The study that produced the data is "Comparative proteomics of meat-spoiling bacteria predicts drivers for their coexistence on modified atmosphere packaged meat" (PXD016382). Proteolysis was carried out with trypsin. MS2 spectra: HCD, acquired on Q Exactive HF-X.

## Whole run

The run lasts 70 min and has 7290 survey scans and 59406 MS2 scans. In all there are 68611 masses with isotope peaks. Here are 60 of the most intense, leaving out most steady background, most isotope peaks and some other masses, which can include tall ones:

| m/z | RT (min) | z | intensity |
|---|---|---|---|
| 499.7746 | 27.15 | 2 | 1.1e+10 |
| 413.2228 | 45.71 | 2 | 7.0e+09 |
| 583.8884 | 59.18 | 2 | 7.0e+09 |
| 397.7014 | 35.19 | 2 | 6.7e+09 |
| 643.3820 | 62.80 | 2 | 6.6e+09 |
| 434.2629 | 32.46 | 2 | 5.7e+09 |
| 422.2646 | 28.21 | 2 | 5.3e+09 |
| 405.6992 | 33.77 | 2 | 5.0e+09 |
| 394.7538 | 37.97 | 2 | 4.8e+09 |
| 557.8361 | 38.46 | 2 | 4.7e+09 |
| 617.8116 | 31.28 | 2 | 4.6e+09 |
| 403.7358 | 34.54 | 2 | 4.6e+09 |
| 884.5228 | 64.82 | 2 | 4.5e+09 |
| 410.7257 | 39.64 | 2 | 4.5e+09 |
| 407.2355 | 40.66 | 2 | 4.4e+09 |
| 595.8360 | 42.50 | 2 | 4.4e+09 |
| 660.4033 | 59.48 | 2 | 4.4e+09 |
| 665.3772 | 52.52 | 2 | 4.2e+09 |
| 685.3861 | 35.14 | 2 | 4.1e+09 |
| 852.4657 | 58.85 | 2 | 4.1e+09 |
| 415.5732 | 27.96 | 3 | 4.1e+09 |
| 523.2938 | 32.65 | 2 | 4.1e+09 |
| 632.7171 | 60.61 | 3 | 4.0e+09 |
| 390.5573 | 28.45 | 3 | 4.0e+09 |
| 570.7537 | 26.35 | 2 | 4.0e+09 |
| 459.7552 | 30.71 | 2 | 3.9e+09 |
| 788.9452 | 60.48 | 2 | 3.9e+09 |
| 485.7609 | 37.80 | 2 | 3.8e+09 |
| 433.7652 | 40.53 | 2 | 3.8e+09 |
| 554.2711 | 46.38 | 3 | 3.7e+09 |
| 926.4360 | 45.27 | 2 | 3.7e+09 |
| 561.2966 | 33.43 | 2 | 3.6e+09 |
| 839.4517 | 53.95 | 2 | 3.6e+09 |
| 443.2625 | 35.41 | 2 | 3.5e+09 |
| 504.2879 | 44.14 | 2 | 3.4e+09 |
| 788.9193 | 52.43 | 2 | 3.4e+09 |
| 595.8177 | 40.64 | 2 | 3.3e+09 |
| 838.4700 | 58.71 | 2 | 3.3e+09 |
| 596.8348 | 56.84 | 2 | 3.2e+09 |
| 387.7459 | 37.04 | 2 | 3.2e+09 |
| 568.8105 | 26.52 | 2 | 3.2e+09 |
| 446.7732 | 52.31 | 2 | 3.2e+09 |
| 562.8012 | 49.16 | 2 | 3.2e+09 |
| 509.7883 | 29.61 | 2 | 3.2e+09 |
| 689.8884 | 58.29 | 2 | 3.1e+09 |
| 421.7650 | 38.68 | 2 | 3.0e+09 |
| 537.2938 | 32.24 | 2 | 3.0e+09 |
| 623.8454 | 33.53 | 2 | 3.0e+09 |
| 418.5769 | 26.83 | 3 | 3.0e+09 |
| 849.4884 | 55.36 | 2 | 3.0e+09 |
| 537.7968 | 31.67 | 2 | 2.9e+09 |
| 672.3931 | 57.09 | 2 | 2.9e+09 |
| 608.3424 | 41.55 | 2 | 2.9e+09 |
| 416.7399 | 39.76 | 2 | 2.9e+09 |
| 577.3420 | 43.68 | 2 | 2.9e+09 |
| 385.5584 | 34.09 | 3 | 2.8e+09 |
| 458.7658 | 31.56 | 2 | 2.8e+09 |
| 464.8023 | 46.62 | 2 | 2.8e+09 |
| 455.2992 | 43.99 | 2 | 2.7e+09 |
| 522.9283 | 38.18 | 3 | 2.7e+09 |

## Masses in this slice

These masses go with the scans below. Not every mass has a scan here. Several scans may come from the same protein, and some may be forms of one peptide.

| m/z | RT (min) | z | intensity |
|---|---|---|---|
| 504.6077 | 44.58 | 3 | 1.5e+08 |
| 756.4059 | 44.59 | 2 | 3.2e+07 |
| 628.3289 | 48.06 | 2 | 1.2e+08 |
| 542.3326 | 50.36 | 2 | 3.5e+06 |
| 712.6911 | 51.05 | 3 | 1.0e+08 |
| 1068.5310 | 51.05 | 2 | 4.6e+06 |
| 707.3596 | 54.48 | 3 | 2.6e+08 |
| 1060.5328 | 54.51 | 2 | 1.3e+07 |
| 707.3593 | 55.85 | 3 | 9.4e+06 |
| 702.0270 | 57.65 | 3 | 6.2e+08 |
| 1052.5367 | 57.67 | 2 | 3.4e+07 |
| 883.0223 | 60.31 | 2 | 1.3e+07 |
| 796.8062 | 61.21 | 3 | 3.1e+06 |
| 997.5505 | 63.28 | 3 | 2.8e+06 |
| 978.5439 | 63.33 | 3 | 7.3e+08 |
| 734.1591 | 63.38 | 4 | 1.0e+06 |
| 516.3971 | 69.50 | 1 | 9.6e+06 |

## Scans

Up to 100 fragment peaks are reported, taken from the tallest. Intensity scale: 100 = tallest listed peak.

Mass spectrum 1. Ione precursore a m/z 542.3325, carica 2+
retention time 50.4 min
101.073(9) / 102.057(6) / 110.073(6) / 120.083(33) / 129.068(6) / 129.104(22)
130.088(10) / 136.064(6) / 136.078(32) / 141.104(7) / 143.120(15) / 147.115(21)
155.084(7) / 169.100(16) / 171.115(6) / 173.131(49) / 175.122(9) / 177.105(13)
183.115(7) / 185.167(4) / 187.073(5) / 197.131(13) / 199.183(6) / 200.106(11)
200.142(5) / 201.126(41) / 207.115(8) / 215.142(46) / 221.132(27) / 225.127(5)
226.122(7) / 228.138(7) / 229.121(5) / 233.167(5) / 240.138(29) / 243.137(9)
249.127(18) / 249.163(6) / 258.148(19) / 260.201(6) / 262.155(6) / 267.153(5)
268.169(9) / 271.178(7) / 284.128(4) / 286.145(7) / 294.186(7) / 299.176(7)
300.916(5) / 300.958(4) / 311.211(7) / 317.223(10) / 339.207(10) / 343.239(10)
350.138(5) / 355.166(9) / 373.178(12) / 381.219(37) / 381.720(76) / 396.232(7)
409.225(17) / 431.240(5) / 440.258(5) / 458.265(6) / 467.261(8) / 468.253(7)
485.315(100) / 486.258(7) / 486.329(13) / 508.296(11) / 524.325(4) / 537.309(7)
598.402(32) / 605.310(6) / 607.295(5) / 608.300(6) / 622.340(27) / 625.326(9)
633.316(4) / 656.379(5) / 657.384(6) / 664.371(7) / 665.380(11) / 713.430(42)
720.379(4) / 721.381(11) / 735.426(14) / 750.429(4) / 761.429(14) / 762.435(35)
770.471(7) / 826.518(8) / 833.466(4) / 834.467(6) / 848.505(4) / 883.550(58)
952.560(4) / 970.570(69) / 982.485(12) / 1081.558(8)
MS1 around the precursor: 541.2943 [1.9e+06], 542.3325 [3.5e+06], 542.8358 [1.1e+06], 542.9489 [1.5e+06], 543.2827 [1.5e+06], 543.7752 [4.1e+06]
Peak identities:
  147.115 y1 +K
  260.201 y2 +I
  317.223 y3 +G
  485.315 y5 +PA
  598.402 y6 +I
  713.430 y7 +D
  826.518 y8 +L
  970.570 y10 +SG
  201.126 b2 +IS
  258.148 b3 +G
  486.258 b5 +LD
  129.104 y1-H2O
  130.088 y1-NH3
  952.560 y10-H2O
  183.115 b2-H2O
  240.138 b3-H2O
  468.253 b5-H2O
  173.131 a2
  458.265 a5
  226.122 internal PAG
  286.145 internal GLD
  339.207 internal IPAG
  373.178 internal SGLD
Proposed sequence: ISGLDIPAGIK
Posterior probability: 99%
Protein: Acetaldehyde dehydrogenase (BTBSAS_20015, A0A1D2LUF8)

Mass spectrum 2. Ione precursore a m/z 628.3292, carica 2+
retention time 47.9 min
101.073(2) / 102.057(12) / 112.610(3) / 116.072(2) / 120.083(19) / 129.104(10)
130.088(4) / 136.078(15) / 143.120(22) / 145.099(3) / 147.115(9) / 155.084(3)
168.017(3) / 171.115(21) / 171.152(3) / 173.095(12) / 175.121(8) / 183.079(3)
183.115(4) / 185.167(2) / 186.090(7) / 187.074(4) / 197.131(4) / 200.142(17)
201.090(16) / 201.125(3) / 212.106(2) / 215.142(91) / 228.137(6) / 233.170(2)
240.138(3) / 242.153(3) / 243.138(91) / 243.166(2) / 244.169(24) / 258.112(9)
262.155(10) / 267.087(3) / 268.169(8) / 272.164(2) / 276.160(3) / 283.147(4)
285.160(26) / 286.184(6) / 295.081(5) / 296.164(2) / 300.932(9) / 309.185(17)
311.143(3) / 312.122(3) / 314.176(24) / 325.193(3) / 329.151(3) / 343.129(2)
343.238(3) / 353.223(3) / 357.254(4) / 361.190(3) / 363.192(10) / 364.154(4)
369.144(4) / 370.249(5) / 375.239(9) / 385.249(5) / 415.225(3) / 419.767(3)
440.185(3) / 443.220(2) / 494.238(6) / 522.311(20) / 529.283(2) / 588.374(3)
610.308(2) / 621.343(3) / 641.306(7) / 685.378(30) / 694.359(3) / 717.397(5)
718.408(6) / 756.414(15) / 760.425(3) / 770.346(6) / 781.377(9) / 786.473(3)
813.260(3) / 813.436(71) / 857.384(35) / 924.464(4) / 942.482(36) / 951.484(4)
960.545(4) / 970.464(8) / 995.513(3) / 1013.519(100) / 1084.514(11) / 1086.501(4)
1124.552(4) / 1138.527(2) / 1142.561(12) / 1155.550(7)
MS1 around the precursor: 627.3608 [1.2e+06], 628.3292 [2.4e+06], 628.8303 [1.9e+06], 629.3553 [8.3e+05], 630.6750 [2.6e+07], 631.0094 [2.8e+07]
Peak identities:
  175.121 y1 +R
  262.155 y2 +S
  375.239 y3 +L
  522.311 y4 +F
  685.378 y5 +Y
  756.414 y6 +A
  813.436 y7 +G
  942.482 y8 +E
  1013.519 y9 +A
  1142.561 y10 +E
  243.138 b2 +LE
  314.176 b3 +A
  443.220 b4 +E
  924.464 y8-H2O
  995.513 y9-H2O
  1124.552 y10-H2O
  296.164 b3-H2O
  215.142 a2
  415.225 a4
  173.095 internal EA-CO
  183.079 internal EA-H2O
  183.115 internal LS-H2O
  187.074 internal EG
  201.090 internal EA
  201.125 internal LS
  258.112 internal AEG
  283.147 internal YF-CO
  311.143 internal YF
  329.151 internal AEGA
  102.057 imm(E)
  120.083 imm(F)
  136.078 imm(Y)
Proposed sequence: LEAEGAYFLSR
Posterior probability: 99%
Protein: Acetaldehyde dehydrogenase (BTBSAS_20015, A0A1D2LUF8)

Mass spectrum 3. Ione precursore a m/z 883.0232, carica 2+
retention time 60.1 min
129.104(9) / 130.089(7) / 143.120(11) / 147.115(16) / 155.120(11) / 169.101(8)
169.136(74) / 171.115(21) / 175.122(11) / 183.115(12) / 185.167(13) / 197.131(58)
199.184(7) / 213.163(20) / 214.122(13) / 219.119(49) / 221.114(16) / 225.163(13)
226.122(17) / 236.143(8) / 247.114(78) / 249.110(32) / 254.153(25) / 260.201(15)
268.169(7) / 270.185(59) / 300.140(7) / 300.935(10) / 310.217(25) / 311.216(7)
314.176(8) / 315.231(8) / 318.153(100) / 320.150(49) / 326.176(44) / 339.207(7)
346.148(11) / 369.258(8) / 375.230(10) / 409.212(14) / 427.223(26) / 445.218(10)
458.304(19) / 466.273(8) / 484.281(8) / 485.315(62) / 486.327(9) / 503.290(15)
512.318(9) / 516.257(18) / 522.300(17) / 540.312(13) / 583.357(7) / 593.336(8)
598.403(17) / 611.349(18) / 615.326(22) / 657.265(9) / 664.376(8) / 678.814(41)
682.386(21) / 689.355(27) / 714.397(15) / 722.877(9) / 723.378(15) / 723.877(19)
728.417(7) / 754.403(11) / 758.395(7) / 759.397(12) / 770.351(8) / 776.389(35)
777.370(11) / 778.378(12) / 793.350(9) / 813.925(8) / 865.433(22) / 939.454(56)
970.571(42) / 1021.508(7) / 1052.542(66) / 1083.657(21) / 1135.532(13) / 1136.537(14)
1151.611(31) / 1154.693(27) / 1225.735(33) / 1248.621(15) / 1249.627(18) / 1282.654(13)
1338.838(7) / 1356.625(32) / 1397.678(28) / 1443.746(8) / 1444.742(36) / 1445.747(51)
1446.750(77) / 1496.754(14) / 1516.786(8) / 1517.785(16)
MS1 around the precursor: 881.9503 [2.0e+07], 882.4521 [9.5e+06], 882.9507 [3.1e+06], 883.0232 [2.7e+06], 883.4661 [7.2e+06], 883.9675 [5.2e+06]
Against scan 1, the neutral mass is about 681.38 Da heavier. Shared peaks include scan 1's y1, y2, y5, y6 and y10.
Peak identities:
  147.115 y1 +K
  260.201 y2 +I
  485.315 y5 +PAG
  598.403 y6 +I
  970.571 y10
  1083.657 y11 +I
  1154.693 y12 +A
  1225.735 y13 +A
  197.131 b2 +PV
  326.176 b3 +E
  427.223 b4 +T
  540.312 b5 +L
  611.349 b6 +A
  682.386 b7 +A
  129.104 y1-H2O
  130.089 y1-NH3
  409.212 b4-H2O
  522.300 b5-H2O
  593.336 b6-H2O
  664.376 b7-H2O
  169.136 a2
  512.318 a5
  583.357 a6
  226.122 internal PAG
  339.207 internal IPAG
Proposed sequence: PVETLAAISGLDIPAGIK
Posterior probability: 99%
Protein: Acetaldehyde dehydrogenase (BTBSAS_20015, A0A1D2LUF8)

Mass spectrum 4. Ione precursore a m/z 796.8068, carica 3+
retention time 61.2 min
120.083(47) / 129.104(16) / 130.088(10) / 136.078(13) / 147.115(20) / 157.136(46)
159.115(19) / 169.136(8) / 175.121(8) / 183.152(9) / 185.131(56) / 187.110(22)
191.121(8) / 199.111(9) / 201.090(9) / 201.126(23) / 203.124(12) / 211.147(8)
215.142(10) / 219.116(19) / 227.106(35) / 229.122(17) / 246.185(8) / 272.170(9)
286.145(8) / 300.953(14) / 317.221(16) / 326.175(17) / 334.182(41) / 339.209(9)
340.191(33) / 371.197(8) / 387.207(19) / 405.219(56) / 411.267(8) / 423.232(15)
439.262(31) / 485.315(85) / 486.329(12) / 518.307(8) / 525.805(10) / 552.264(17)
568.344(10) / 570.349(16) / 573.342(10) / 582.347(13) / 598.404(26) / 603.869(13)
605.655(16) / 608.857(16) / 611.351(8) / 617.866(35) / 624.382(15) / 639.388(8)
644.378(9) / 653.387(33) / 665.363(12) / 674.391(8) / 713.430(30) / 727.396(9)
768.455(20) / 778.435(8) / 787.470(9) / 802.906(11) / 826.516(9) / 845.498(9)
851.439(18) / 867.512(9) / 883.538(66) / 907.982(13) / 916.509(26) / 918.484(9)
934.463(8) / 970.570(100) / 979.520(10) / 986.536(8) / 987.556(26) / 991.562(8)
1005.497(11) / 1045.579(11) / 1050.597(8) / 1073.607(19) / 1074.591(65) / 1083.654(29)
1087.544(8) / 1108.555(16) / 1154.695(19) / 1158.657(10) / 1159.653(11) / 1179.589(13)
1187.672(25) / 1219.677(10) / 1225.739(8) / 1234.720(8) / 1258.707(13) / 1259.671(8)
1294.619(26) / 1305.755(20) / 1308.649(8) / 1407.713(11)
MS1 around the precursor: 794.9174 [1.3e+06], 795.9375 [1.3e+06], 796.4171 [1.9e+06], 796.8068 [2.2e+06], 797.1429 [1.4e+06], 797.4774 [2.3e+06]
Relative to scan 3, this peptide measures about 623.37 Da heavier. Shared peaks include that scan's y1, y5, y6, y10, y11, y12 and y13. Moved by the same mass: that scan's b4 to 1050.597 (b10 here), b6 to 1234.720 (b12 here), b7 to 1305.755 (b13 here).
Peak identities:
  147.115 y1 +K
  317.221 y3 +GI
  159.115 y3(2+)
  485.315 y5 +PA
  598.404 y6 +I
  713.430 y7 +D
  826.516 y8 +L
  883.538 y9 +G
  970.570 y10 +S
  1083.654 y11 +I
  1154.695 y12 +A
  1225.739 y13 +A
  227.106 b2 +PE
  340.191 b3 +L
  439.262 b4 +V
  624.382 b6 +GK
  1050.597 b10
  525.805 b10(2+)
  582.347 b11(2+) +L
  1234.720 b12 +A
  617.866 b12(2+)
  1305.755 b13 +A
  653.387 b13(2+)
  129.104 y1-H2O
  130.088 y1-NH3
  573.342 b11-H2O(2+)
  608.857 b12-H2O(2+)
  644.378 b13-H2O(2+)
  199.111 a2
  411.267 a4
  286.145 internal GLD
  326.175 internal PVE
  339.209 internal IPAG
  611.351 internal PVETLA
Proposed sequence: PELVGKPVETLAAISGLDIPAGIK
Posterior probability: 99%
Protein: Acetaldehyde dehydrogenase (BTBSAS_20015, A0A1D2LUF8)

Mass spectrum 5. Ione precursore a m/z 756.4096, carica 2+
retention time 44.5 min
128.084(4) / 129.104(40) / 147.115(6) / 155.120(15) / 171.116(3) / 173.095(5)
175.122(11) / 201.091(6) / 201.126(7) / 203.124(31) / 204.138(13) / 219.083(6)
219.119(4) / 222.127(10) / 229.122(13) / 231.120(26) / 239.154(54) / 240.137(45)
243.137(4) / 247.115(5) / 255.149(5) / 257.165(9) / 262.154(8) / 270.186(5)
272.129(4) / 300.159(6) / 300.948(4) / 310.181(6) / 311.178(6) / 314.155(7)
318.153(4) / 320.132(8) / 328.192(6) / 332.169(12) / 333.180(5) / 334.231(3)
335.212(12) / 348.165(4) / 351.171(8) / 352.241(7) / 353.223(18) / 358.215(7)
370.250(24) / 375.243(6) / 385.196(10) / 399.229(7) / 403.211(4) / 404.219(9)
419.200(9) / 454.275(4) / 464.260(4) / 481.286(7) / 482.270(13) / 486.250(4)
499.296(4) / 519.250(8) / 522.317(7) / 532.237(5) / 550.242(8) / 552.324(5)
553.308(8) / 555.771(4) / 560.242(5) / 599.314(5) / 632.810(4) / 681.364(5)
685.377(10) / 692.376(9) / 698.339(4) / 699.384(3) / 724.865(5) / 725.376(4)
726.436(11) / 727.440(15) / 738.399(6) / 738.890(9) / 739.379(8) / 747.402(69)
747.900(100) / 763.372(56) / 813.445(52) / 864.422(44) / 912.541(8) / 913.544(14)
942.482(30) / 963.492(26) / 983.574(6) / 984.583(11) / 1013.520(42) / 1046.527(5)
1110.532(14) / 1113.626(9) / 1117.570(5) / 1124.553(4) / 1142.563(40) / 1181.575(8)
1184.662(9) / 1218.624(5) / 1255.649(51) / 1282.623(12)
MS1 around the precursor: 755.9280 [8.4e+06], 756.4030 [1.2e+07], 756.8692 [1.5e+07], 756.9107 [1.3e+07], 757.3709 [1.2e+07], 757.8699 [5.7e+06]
Compared with scan 2, this peptide measures about 256.16 Da heavier. Recurring here: that scan's y1, y2, y3, y5, y7, y8, y9 and y10. Moved by the same mass: scan 2's b2 to 499.296 (b4 here), b4 to 699.384 (b6 here).
Peak identities:
  175.122 y1 +R
  262.154 y2 +S
  375.243 y3 +L
  685.377 y5 +YF
  813.445 y7 +GA
  942.482 y8 +E
  1013.520 y9 +A
  1142.563 y10 +E
  1255.649 y11 +L
  692.376 y12(2+) +K
  257.165 b2 +QK
  370.250 b3 +L
  499.296 b4 +E
  699.384 b6 +AE
  358.215 y3-NH3
  738.399 y6-H2O
  1124.553 y10-H2O
  239.154 b2-H2O
  240.137 b2-NH3
  352.241 b3-H2O
  353.223 b3-NH3
  481.286 b4-H2O
  482.270 b4-NH3
  552.324 b5-H2O
  553.308 b5-NH3
  681.364 b6-H2O
  739.379 b7-NH3
  747.402 precursor-H2O(2+)
  747.900 precursor-NH3(2+)
Proposed sequence: QKLEAEGAYFLSR
Posterior probability: 99%
Protein: Acetaldehyde dehydrogenase (BTBSAS_20015, A0A1D2LUF8)
Likely also present: VMTAM(+15.99)VTPFDAEGK [z=2] - y1 147.115, y2 204.138, b2 231.120, b3 332.169, y3 333.180, y4 404.219, y5 519.250, b5 550.242, y7 763.372, y8 864.422, y9 963.492, y10 1110.532, y11 1181.575, y12 1282.623

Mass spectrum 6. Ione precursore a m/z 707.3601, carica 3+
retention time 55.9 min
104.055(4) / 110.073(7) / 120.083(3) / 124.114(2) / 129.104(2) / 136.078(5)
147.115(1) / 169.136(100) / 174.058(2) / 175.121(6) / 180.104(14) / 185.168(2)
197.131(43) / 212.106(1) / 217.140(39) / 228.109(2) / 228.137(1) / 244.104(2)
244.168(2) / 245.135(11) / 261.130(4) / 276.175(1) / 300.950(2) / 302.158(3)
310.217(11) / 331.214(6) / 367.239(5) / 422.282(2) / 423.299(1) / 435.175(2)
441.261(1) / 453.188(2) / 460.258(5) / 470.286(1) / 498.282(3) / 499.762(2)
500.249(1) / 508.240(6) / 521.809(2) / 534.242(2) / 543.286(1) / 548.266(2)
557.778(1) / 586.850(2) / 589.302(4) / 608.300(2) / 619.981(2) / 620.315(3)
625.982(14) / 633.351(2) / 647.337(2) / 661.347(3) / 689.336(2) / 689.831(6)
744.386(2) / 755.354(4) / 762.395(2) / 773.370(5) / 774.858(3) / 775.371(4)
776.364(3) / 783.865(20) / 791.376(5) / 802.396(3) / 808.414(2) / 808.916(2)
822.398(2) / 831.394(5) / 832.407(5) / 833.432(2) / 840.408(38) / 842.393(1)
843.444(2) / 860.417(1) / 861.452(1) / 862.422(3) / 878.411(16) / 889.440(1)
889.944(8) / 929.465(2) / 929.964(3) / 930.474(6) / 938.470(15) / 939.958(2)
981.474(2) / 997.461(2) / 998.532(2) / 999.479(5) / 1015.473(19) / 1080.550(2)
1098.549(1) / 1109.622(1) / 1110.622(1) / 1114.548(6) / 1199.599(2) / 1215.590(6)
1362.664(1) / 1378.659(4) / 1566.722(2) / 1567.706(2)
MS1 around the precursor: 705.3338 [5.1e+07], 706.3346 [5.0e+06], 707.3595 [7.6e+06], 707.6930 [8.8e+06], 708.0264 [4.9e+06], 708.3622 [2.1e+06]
Peak identities:
  175.121 y1 +R
  331.214 y3 +GV
  460.258 y4 +E
  589.302 y5 +E
  791.376 y6 +W(+15.99)
  878.411 y7 +S
  1015.473 y8 +H
  508.240 y8(2+)
  1114.548 y9 +V
  557.778 y9(2+)
  1215.590 y10 +T
  608.300 y10(2+)
  1378.659 y11 +Y
  689.831 y11(2+)
  755.354 y12(2+) +M
  1566.722 y13 +G
  783.865 y13(2+)
  840.408 y14(2+) +L
  889.944 y15(2+) +V
  938.470 y16(2+) +P
  625.982 y16(3+)
  245.135 b2 +LM
  441.261 b4 +PV
  773.370 y6-H2O
  997.461 y8-H2O
  774.858 y13-H2O(2+)
  929.465 y16-H2O(2+)
  929.964 y16-NH3(2+)
  217.140 a2
  169.136 internal PV-CO
  197.131 internal PV
  302.158 internal LGM
  310.217 internal PVL
  367.239 internal PVLG
  453.188 internal GMYT
  498.282 internal PVLGM
  661.347 internal PVLGMY
  104.055 imm(M)
  110.073 imm(H)
  136.078 imm(Y)
Proposed sequence: LMPVLGMYTVHSW(+15.99)EEGVR
Posterior probability: 99%
Protein: Acetaldehyde dehydrogenase (BTBSAS_20015, A0A1D2LUF8)

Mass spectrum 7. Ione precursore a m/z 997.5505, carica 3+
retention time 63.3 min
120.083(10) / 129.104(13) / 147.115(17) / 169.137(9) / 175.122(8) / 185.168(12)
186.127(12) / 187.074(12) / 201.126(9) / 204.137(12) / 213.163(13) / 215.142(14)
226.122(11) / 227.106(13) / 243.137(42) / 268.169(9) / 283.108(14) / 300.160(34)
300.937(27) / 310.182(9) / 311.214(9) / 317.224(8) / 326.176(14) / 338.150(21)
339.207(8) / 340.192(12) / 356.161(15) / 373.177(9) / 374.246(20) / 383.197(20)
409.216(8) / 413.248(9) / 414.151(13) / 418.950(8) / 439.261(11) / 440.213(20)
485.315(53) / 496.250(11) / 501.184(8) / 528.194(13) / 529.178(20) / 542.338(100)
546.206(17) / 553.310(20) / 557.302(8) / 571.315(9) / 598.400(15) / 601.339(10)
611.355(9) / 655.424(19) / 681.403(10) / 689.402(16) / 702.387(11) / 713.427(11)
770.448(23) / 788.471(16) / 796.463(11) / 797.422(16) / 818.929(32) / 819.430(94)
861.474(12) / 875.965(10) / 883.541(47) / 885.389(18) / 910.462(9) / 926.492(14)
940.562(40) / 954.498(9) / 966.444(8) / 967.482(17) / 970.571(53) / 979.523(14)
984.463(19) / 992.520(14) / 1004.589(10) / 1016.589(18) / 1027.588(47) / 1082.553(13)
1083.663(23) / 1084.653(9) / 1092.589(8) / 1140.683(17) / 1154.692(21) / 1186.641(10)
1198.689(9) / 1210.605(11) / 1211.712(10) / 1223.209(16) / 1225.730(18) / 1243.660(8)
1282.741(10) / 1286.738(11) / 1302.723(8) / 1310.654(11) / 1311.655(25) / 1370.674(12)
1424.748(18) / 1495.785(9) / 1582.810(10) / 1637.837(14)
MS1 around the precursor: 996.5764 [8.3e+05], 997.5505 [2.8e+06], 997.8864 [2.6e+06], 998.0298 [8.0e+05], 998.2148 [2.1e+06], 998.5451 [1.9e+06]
Peak identities:
  147.115 y1 +K
  317.224 y3 +GI
  485.315 y5 +PA
  598.400 y6 +I
  713.427 y7 +D
  883.541 y9 +GL
  970.571 y10 +S
  1083.663 y11 +I
  542.338 y11(2+)
  1154.692 y12 +A
  1225.730 y13 +A
  1223.209 y24(2+)
  187.074 b2 +EG
  546.206 b6
  885.389 b9 +PEL
  984.463 b10 +V
  954.498 b19(2+)
  129.104 y1-H2O
  283.108 b4-H2O
  414.151 b5-H2O
  528.194 b6-H2O
  529.178 b6-NH3
  966.444 b10-H2O
  910.462 b18-NH3(2+)
  226.122 internal PAG
  326.176 internal PVE
  339.207 internal IPAG
  340.192 internal PEL
  373.177 internal SGLD
  439.261 internal PELV
  681.403 internal PELVGK(+57.02)
Proposed sequence: EGGGMNPELVGK(+57.02)PVETLAAISGLDIPAGIK
Posterior probability: 45%
Lower-ranked matches: EGGGMNPELVGKPVE(+57.02)TLAAISGLDIPAGIK 25%
Protein: Acetaldehyde dehydrogenase (BTBSAS_20015, A0A1D2LUF8), if the peptide is right

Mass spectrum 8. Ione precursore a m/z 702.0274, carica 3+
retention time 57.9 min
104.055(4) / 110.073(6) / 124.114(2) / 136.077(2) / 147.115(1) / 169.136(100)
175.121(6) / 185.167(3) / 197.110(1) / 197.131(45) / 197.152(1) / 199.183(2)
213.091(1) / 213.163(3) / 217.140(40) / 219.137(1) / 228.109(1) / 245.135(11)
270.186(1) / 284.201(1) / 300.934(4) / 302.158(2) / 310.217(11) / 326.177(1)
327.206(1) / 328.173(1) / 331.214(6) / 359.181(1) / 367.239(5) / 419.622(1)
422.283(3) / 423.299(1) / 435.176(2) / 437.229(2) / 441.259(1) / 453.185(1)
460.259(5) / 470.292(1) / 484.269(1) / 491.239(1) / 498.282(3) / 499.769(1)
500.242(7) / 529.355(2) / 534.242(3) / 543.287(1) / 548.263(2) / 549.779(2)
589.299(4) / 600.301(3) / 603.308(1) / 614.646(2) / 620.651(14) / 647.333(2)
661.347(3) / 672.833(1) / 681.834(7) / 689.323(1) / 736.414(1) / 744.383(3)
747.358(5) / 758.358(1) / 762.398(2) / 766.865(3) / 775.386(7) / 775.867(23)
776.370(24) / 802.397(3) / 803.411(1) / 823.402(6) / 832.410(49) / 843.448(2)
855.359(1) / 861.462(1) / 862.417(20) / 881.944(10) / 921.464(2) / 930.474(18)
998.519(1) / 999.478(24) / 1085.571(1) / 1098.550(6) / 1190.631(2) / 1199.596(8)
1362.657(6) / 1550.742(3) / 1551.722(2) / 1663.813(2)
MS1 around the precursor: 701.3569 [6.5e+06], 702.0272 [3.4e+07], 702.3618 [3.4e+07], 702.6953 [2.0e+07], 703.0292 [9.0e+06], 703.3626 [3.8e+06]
Compared with scan 6, this peptide measures about 16.00 Da lighter. Recurring here: that scan's b2, b4, y1, y3, y4 and y5. Shifted by that mass, divided by the ion's charge: scan 6's y6 to 775.386, y7 to 862.417, y8 to 999.478, y8(2+) to 500.242, y9 to 1098.550.
Peak identities:
  175.121 y1 +R
  331.214 y3 +GV
  460.259 y4 +E
  589.299 y5 +E
  775.386 y6 +W
  862.417 y7 +S
  999.478 y8 +H
  500.242 y8(2+)
  1098.550 y9 +V
  549.779 y9(2+)
  1199.596 y10 +T
  600.301 y10(2+)
  1362.657 y11 +Y
  681.834 y11(2+)
  747.358 y12(2+) +M
  775.867 y13(2+) +G
  1663.813 y14 +L
  832.410 y14(2+)
  881.944 y15(2+) +V
  930.474 y16(2+) +P
  620.651 y16(3+)
  245.135 b2 +LM
  441.259 b4 +PV
  758.358 y6-NH3
  491.239 y8-H2O(2+)
  672.833 y11-H2O(2+)
  766.865 y13-H2O(2+)
  823.402 y14-H2O(2+)
  921.464 y16-H2O(2+)
  217.140 a2
  169.136 internal PV-CO
  185.167 internal VL-CO
  197.131 internal PV
  213.163 internal VL
  270.186 internal VLG
  302.158 internal LGM
  310.217 internal PVL
  328.173 internal MPV
  367.239 internal PVLG
  453.185 internal GMYT
  498.282 internal PVLGM
  661.347 internal PVLGMY
  104.055 imm(M)
  110.073 imm(H)
  136.077 imm(Y)
  776.370 y13(2+) 13C
Proposed sequence: LMPVLGMYTVHSWEEGVR
Posterior probability: 99%
Protein: Acetaldehyde dehydrogenase (BTBSAS_20015, A0A1D2LUF8)

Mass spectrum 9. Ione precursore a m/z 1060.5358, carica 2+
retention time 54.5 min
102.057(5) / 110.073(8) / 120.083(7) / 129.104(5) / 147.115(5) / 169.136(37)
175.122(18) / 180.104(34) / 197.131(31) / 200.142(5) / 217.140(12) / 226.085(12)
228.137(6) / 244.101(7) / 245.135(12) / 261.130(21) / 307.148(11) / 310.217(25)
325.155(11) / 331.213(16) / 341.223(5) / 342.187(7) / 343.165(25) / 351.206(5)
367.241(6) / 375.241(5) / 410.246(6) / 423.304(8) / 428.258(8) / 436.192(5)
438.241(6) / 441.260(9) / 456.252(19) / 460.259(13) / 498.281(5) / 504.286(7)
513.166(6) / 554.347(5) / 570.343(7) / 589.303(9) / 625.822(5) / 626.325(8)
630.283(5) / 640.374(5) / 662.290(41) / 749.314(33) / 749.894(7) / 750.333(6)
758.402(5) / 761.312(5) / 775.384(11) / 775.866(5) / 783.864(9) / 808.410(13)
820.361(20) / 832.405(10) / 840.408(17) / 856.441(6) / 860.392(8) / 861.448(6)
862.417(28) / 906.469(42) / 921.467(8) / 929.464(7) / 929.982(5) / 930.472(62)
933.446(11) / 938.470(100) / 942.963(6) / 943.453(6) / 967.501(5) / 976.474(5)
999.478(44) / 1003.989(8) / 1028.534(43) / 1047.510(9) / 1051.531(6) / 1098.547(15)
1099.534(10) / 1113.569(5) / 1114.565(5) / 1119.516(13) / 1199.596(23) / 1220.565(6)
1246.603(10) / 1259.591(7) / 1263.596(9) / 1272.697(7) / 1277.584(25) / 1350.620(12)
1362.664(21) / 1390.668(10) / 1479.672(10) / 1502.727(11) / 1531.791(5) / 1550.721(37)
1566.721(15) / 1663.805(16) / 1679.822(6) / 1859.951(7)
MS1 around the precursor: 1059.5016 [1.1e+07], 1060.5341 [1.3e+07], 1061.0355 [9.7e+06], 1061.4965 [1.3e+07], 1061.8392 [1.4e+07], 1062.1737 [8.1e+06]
The same neutral mass as scan 6, in a different charge state. A modification may sit on another residue here, which would move the fragments between the two sites. Shared peaks include that scan's y1, y3, y4, y5, y13, y13(2+), y14(2+) and y16(2+).
Peak identities:
  175.122 y1 +R
  331.213 y3 +GV
  460.259 y4 +E
  589.303 y5 +E
  775.384 y6 +W
  862.417 y7 +S
  999.478 y8 +H
  1098.547 y9 +V
  1199.596 y10 +T
  1362.664 y11 +Y
  1566.721 y13 +GM(+15.99)
  783.864 y13(2+)
  1679.822 y14 +L
  840.408 y14(2+)
  938.470 y16(2+) +PV
  1003.989 y17(2+) +M
  245.135 b2 +LM
  342.187 b3 +P
  441.260 b4 +V
  554.347 b5 +L
  758.402 b7 +GM(+15.99)
  921.467 b8 +Y
  1502.727 y13-CH4SO
  808.410 y14-CH4SO(2+)
  906.469 y16-CH4SO(2+)
  929.464 y16-H2O(2+)
  217.140 a2
  1028.534 precursor-CH4SO(2+)
  1051.531 precursor-H2O(2+)
  310.217 internal PVL
  367.241 internal PVLG
  102.057 imm(E)
  110.073 imm(H)
Proposed sequence: LMPVLGM(+15.99)YTVHSWEEGVR
Posterior probability: 95%
Protein: Acetaldehyde dehydrogenase (BTBSAS_20015, A0A1D2LUF8)
Likely also present: EVNILAESSEADEDIELSR [z=2] - b3 343.165, y3 375.241, b4 456.252, y4 504.286, b6 640.374, y7 861.448, y8 976.474, y9 1047.510, y11 1263.596, y12 1350.620, y13 1479.672

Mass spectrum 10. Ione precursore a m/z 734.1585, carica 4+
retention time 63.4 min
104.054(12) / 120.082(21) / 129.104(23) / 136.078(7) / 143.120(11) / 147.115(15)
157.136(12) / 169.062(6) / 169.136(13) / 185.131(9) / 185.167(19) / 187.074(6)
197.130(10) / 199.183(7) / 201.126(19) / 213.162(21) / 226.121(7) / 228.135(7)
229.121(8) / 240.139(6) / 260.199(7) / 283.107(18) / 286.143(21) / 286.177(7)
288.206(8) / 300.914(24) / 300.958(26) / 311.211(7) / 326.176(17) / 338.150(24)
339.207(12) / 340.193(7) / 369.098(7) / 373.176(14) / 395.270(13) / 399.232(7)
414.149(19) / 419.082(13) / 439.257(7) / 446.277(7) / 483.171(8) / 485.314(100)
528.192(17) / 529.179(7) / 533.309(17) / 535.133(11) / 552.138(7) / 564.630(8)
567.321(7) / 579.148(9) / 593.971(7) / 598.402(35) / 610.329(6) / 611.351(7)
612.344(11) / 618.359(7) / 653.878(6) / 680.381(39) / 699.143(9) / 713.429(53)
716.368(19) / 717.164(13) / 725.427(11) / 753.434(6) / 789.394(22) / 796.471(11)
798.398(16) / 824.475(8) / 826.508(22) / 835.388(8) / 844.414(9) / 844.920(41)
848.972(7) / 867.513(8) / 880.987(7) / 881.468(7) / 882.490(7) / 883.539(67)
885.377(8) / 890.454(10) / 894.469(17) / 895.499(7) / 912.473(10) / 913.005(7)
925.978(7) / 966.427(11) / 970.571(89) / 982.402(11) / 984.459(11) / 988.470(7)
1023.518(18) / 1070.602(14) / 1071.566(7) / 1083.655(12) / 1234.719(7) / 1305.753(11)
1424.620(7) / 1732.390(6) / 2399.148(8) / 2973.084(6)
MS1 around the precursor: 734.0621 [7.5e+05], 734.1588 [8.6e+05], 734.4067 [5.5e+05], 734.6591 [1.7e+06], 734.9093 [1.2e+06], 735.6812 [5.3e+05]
Against scan 4, the neutral mass is about 545.21 Da heavier. The peaks in common include scan 4's y1, y5, y6, y7, y8, y9, y10 and y11. Shifted by that mass, divided by the ion's charge: that scan's b4 to 984.459 (b10 here), b10(2+) to 798.398 (b16(2+) here), b12(2+) to 890.454 (b18(2+) here), b13(2+) to 925.978 (b19(2+) here).
Peak identities:
  147.115 y1 +K
  260.199 y2 +I
  485.314 y5 +PAG
  598.402 y6 +I
  713.429 y7 +D
  826.508 y8 +L
  883.539 y9 +G
  970.571 y10 +S
  1083.655 y11 +I
  187.074 b2 +EG
  885.377 b9
  984.459 b10 +V
  798.398 b16(2+)
  890.454 b18(2+) +LA
  925.978 b19(2+) +A
  129.104 y1-H2O
  169.062 b2-H2O
  283.107 b4-H2O
  414.149 b5-H2O
  528.192 b6-H2O
  529.179 b6-NH3
  789.394 b16-H2O(2+)
  881.468 b18-H2O(2+)
  157.136 internal LA-CO
  169.136 internal PV-CO
  185.131 internal LA
  185.167 internal LV-CO
  197.130 internal PV
  201.126 internal IS
  213.162 internal LV
  226.121 internal PAG
  229.121 internal VE
  286.143 internal GLD
  326.176 internal PVE
  339.207 internal IPAG
  340.193 internal PEL
  373.176 internal SGLD
  611.351 internal PVETLA
  104.054 imm(M)
Proposed sequence: EGGGMNPELVGKPVETLAAISGLDIPAGIK
Posterior probability: 90%
Protein: Acetaldehyde dehydrogenase (BTBSAS_20015, A0A1D2LUF8)

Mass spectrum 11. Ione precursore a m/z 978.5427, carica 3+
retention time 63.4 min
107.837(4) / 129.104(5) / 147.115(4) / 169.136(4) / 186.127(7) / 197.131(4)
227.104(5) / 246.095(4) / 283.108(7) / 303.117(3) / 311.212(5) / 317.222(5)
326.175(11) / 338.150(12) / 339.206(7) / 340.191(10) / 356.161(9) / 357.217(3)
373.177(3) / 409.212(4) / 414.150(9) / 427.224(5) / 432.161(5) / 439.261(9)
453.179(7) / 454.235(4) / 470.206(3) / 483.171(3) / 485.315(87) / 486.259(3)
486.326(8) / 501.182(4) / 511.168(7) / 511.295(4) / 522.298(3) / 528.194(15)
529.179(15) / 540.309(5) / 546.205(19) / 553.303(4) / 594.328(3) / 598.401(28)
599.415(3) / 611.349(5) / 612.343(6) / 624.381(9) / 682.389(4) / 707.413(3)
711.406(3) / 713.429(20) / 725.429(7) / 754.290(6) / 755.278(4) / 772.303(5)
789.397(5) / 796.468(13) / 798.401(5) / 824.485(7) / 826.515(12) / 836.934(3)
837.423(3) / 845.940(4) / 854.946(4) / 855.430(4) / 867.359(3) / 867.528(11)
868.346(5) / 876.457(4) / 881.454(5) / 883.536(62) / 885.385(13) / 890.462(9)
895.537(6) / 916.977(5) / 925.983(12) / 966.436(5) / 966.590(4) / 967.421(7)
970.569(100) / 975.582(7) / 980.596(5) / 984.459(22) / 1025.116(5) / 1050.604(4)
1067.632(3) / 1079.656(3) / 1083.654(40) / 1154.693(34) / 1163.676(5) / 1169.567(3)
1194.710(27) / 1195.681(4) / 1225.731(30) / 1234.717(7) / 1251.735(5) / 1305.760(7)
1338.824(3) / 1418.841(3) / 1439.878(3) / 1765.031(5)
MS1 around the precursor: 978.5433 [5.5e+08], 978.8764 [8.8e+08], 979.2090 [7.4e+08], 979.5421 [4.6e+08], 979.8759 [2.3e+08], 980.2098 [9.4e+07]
Same neutral mass as scan 10, in a different charge state and at about the same time. The peaks in common include scan 10's y1, y5, y6, y7, y8, y9, y10 and y11.
Peak identities:
  147.115 y1 +K
  317.222 y3 +GI
  485.315 y5 +PA
  598.401 y6 +I
  713.429 y7 +D
  357.217 y7(2+)
  826.515 y8 +L
  883.536 y9 +G
  970.569 y10 +S
  1083.654 y11 +I
  1154.693 y12 +A
  1225.731 y13 +A
  1338.824 y14 +L
  1439.878 y15 +T
  1765.031 y18 +PVE
  975.582 y20(2+) +GK
  1025.116 y21(2+) +V
  1194.710 y24(2+) +PEL
  1251.735 y25(2+) +N
  432.161 b5
  546.205 b6 +N
  772.303 b8 +PE
  885.385 b9 +L
  984.459 b10 +V
  1169.567 b12 +GK
  798.401 b16(2+)
  854.946 b17(2+) +L
  890.462 b18(2+) +A
  925.983 b19(2+) +A
  129.104 y1-H2O
  283.108 b4-H2O
  414.150 b5-H2O
  528.194 b6-H2O
  529.179 b6-NH3
  754.290 b8-H2O
  755.278 b8-NH3
  789.397 b16-H2O(2+)
  845.940 b17-H2O(2+)
  881.454 b18-H2O(2+)
  916.977 b19-H2O(2+)
  169.136 internal PV-CO
  186.127 internal GK
  197.131 internal PV
  227.104 internal PE
  246.095 internal MN
  303.117 internal GMN
  326.175 internal PVE
  339.206 internal IPAG
  340.191 internal PEL
  373.177 internal SGLD
  427.224 internal PVET
  439.261 internal PELV
  454.235 internal NPEL
  540.309 internal PVETL
  611.349 internal PVETLA
  624.381 internal PELVGK
Proposed sequence: EGGGMNPELVGKPVETLAAISGLDIPAGIK
Posterior probability: 99%
Protein: Acetaldehyde dehydrogenase (BTBSAS_20015, A0A1D2LUF8)

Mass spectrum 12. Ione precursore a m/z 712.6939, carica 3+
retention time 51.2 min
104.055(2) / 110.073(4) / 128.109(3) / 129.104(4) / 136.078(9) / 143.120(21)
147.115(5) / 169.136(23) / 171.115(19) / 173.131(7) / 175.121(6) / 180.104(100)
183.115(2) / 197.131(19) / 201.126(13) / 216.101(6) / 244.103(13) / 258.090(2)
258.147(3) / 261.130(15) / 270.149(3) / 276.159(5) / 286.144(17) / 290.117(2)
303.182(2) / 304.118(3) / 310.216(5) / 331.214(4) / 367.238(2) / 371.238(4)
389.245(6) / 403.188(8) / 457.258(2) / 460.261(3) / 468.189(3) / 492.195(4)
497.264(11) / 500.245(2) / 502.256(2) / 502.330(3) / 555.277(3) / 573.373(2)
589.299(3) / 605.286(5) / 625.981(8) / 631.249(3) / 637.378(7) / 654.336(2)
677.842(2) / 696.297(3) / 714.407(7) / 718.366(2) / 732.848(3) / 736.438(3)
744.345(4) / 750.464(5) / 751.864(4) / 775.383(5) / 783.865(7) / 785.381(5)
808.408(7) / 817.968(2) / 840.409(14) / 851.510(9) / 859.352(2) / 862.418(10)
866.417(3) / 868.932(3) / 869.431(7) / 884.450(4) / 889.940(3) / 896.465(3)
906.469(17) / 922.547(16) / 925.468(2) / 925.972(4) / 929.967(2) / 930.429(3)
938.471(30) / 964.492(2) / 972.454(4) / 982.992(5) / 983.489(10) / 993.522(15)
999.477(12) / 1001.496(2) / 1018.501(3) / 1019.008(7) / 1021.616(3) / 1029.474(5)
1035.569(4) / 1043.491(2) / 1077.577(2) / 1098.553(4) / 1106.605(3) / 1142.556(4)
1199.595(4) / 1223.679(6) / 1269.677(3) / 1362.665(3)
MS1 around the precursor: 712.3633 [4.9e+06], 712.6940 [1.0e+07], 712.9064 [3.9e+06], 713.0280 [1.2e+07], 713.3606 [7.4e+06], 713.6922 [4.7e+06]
Relative to scan 6, the neutral mass is about 16.00 Da heavier. Shared peaks include scan 6's y3, y4, y5, y13(2+), y14(2+), y15(2+), y16(2+) and y16(3+). Moved by the same mass: that scan's b2 to 261.130, b4 to 457.258.
Peak identities:
  175.121 y1 +R
  331.214 y3 +GV
  460.261 y4 +E
  589.299 y5 +E
  775.383 y6 +W
  862.418 y7 +S
  999.477 y8 +H
  500.245 y8(2+)
  1098.553 y9 +V
  1199.595 y10 +T
  1362.665 y11 +Y
  783.865 y13(2+) +GM(+15.99)
  840.409 y14(2+) +L
  889.940 y15(2+) +V
  938.471 y16(2+) +P
  625.981 y16(3+)
  261.130 b2 +LM(+15.99)
  457.258 b4 +PV
  751.864 y13-CH4SO(2+)
  808.408 y14-CH4SO(2+)
  906.469 y16-CH4SO(2+)
  197.131 b2-CH4SO
  286.144 internal EGV
  310.216 internal PVL
  367.238 internal PVLG
  104.055 imm(M)
  110.073 imm(H)
  136.078 imm(Y)
Proposed sequence: LM(+15.99)PVLGM(+15.99)YTVHSWEEGVR
Posterior probability: 99%
Protein: Acetaldehyde dehydrogenase (BTBSAS_20015, A0A1D2LUF8)
Likely also present: VTSDVATLSIVYR [z=2] - b2 201.126, b4 403.188, b5 502.256, y5 637.378, y6 750.464, y7 851.510, y8 922.547, y9 1021.616, y11 1223.679

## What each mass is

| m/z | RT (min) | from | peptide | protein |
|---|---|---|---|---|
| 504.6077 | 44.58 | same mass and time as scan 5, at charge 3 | QKLEAEGAYFLSR | Acetaldehyde dehydrogenase (A0A1D2LUF8) |
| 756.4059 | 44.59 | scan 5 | QKLEAEGAYFLSR | Acetaldehyde dehydrogenase (A0A1D2LUF8) |
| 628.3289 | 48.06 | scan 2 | LEAEGAYFLSR | Acetaldehyde dehydrogenase (A0A1D2LUF8) |
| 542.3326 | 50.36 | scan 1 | ISGLDIPAGIK | Acetaldehyde dehydrogenase (A0A1D2LUF8) |
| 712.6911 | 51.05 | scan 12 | LM(+15.99)PVLGM(+15.99)YTVHSWEEGVR | Acetaldehyde dehydrogenase (A0A1D2LUF8) |
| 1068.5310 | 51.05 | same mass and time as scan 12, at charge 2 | LM(+15.99)PVLGM(+15.99)YTVHSWEEGVR | Acetaldehyde dehydrogenase (A0A1D2LUF8) |
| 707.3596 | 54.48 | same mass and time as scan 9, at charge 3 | LMPVLGM(+15.99)YTVHSWEEGVR | Acetaldehyde dehydrogenase (A0A1D2LUF8) |
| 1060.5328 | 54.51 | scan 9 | LMPVLGM(+15.99)YTVHSWEEGVR | Acetaldehyde dehydrogenase (A0A1D2LUF8) |
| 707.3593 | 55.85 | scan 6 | LMPVLGMYTVHSW(+15.99)EEGVR | Acetaldehyde dehydrogenase (A0A1D2LUF8) |
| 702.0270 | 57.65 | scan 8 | LMPVLGMYTVHSWEEGVR | Acetaldehyde dehydrogenase (A0A1D2LUF8) |
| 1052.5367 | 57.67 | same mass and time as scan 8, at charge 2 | LMPVLGMYTVHSWEEGVR | Acetaldehyde dehydrogenase (A0A1D2LUF8) |
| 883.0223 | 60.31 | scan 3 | PVETLAAISGLDIPAGIK | Acetaldehyde dehydrogenase (A0A1D2LUF8) |
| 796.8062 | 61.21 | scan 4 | PELVGKPVETLAAISGLDIPAGIK | Acetaldehyde dehydrogenase (A0A1D2LUF8) |
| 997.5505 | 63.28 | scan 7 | EGGGMNPELVGK(+57.02)PVETLAAISGLDIPAGIK (only a guess) | Acetaldehyde dehydrogenase (A0A1D2LUF8), if the peptide is right |
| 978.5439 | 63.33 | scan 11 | EGGGMNPELVGKPVETLAAISGLDIPAGIK | Acetaldehyde dehydrogenase (A0A1D2LUF8) |
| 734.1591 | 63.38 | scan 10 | EGGGMNPELVGKPVETLAAISGLDIPAGIK | Acetaldehyde dehydrogenase (A0A1D2LUF8) |
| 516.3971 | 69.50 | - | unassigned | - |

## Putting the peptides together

- Scans 1, 2, 3, 4, 5, 6, 8, 9, 10, 11 and 12: 7 peptides of Acetaldehyde dehydrogenase (BTBSAS_20015, A0A1D2LUF8). These scans cover residues 266-278, 291-320 and 340-357 of its 446 residues. Scan 7 may belong here too.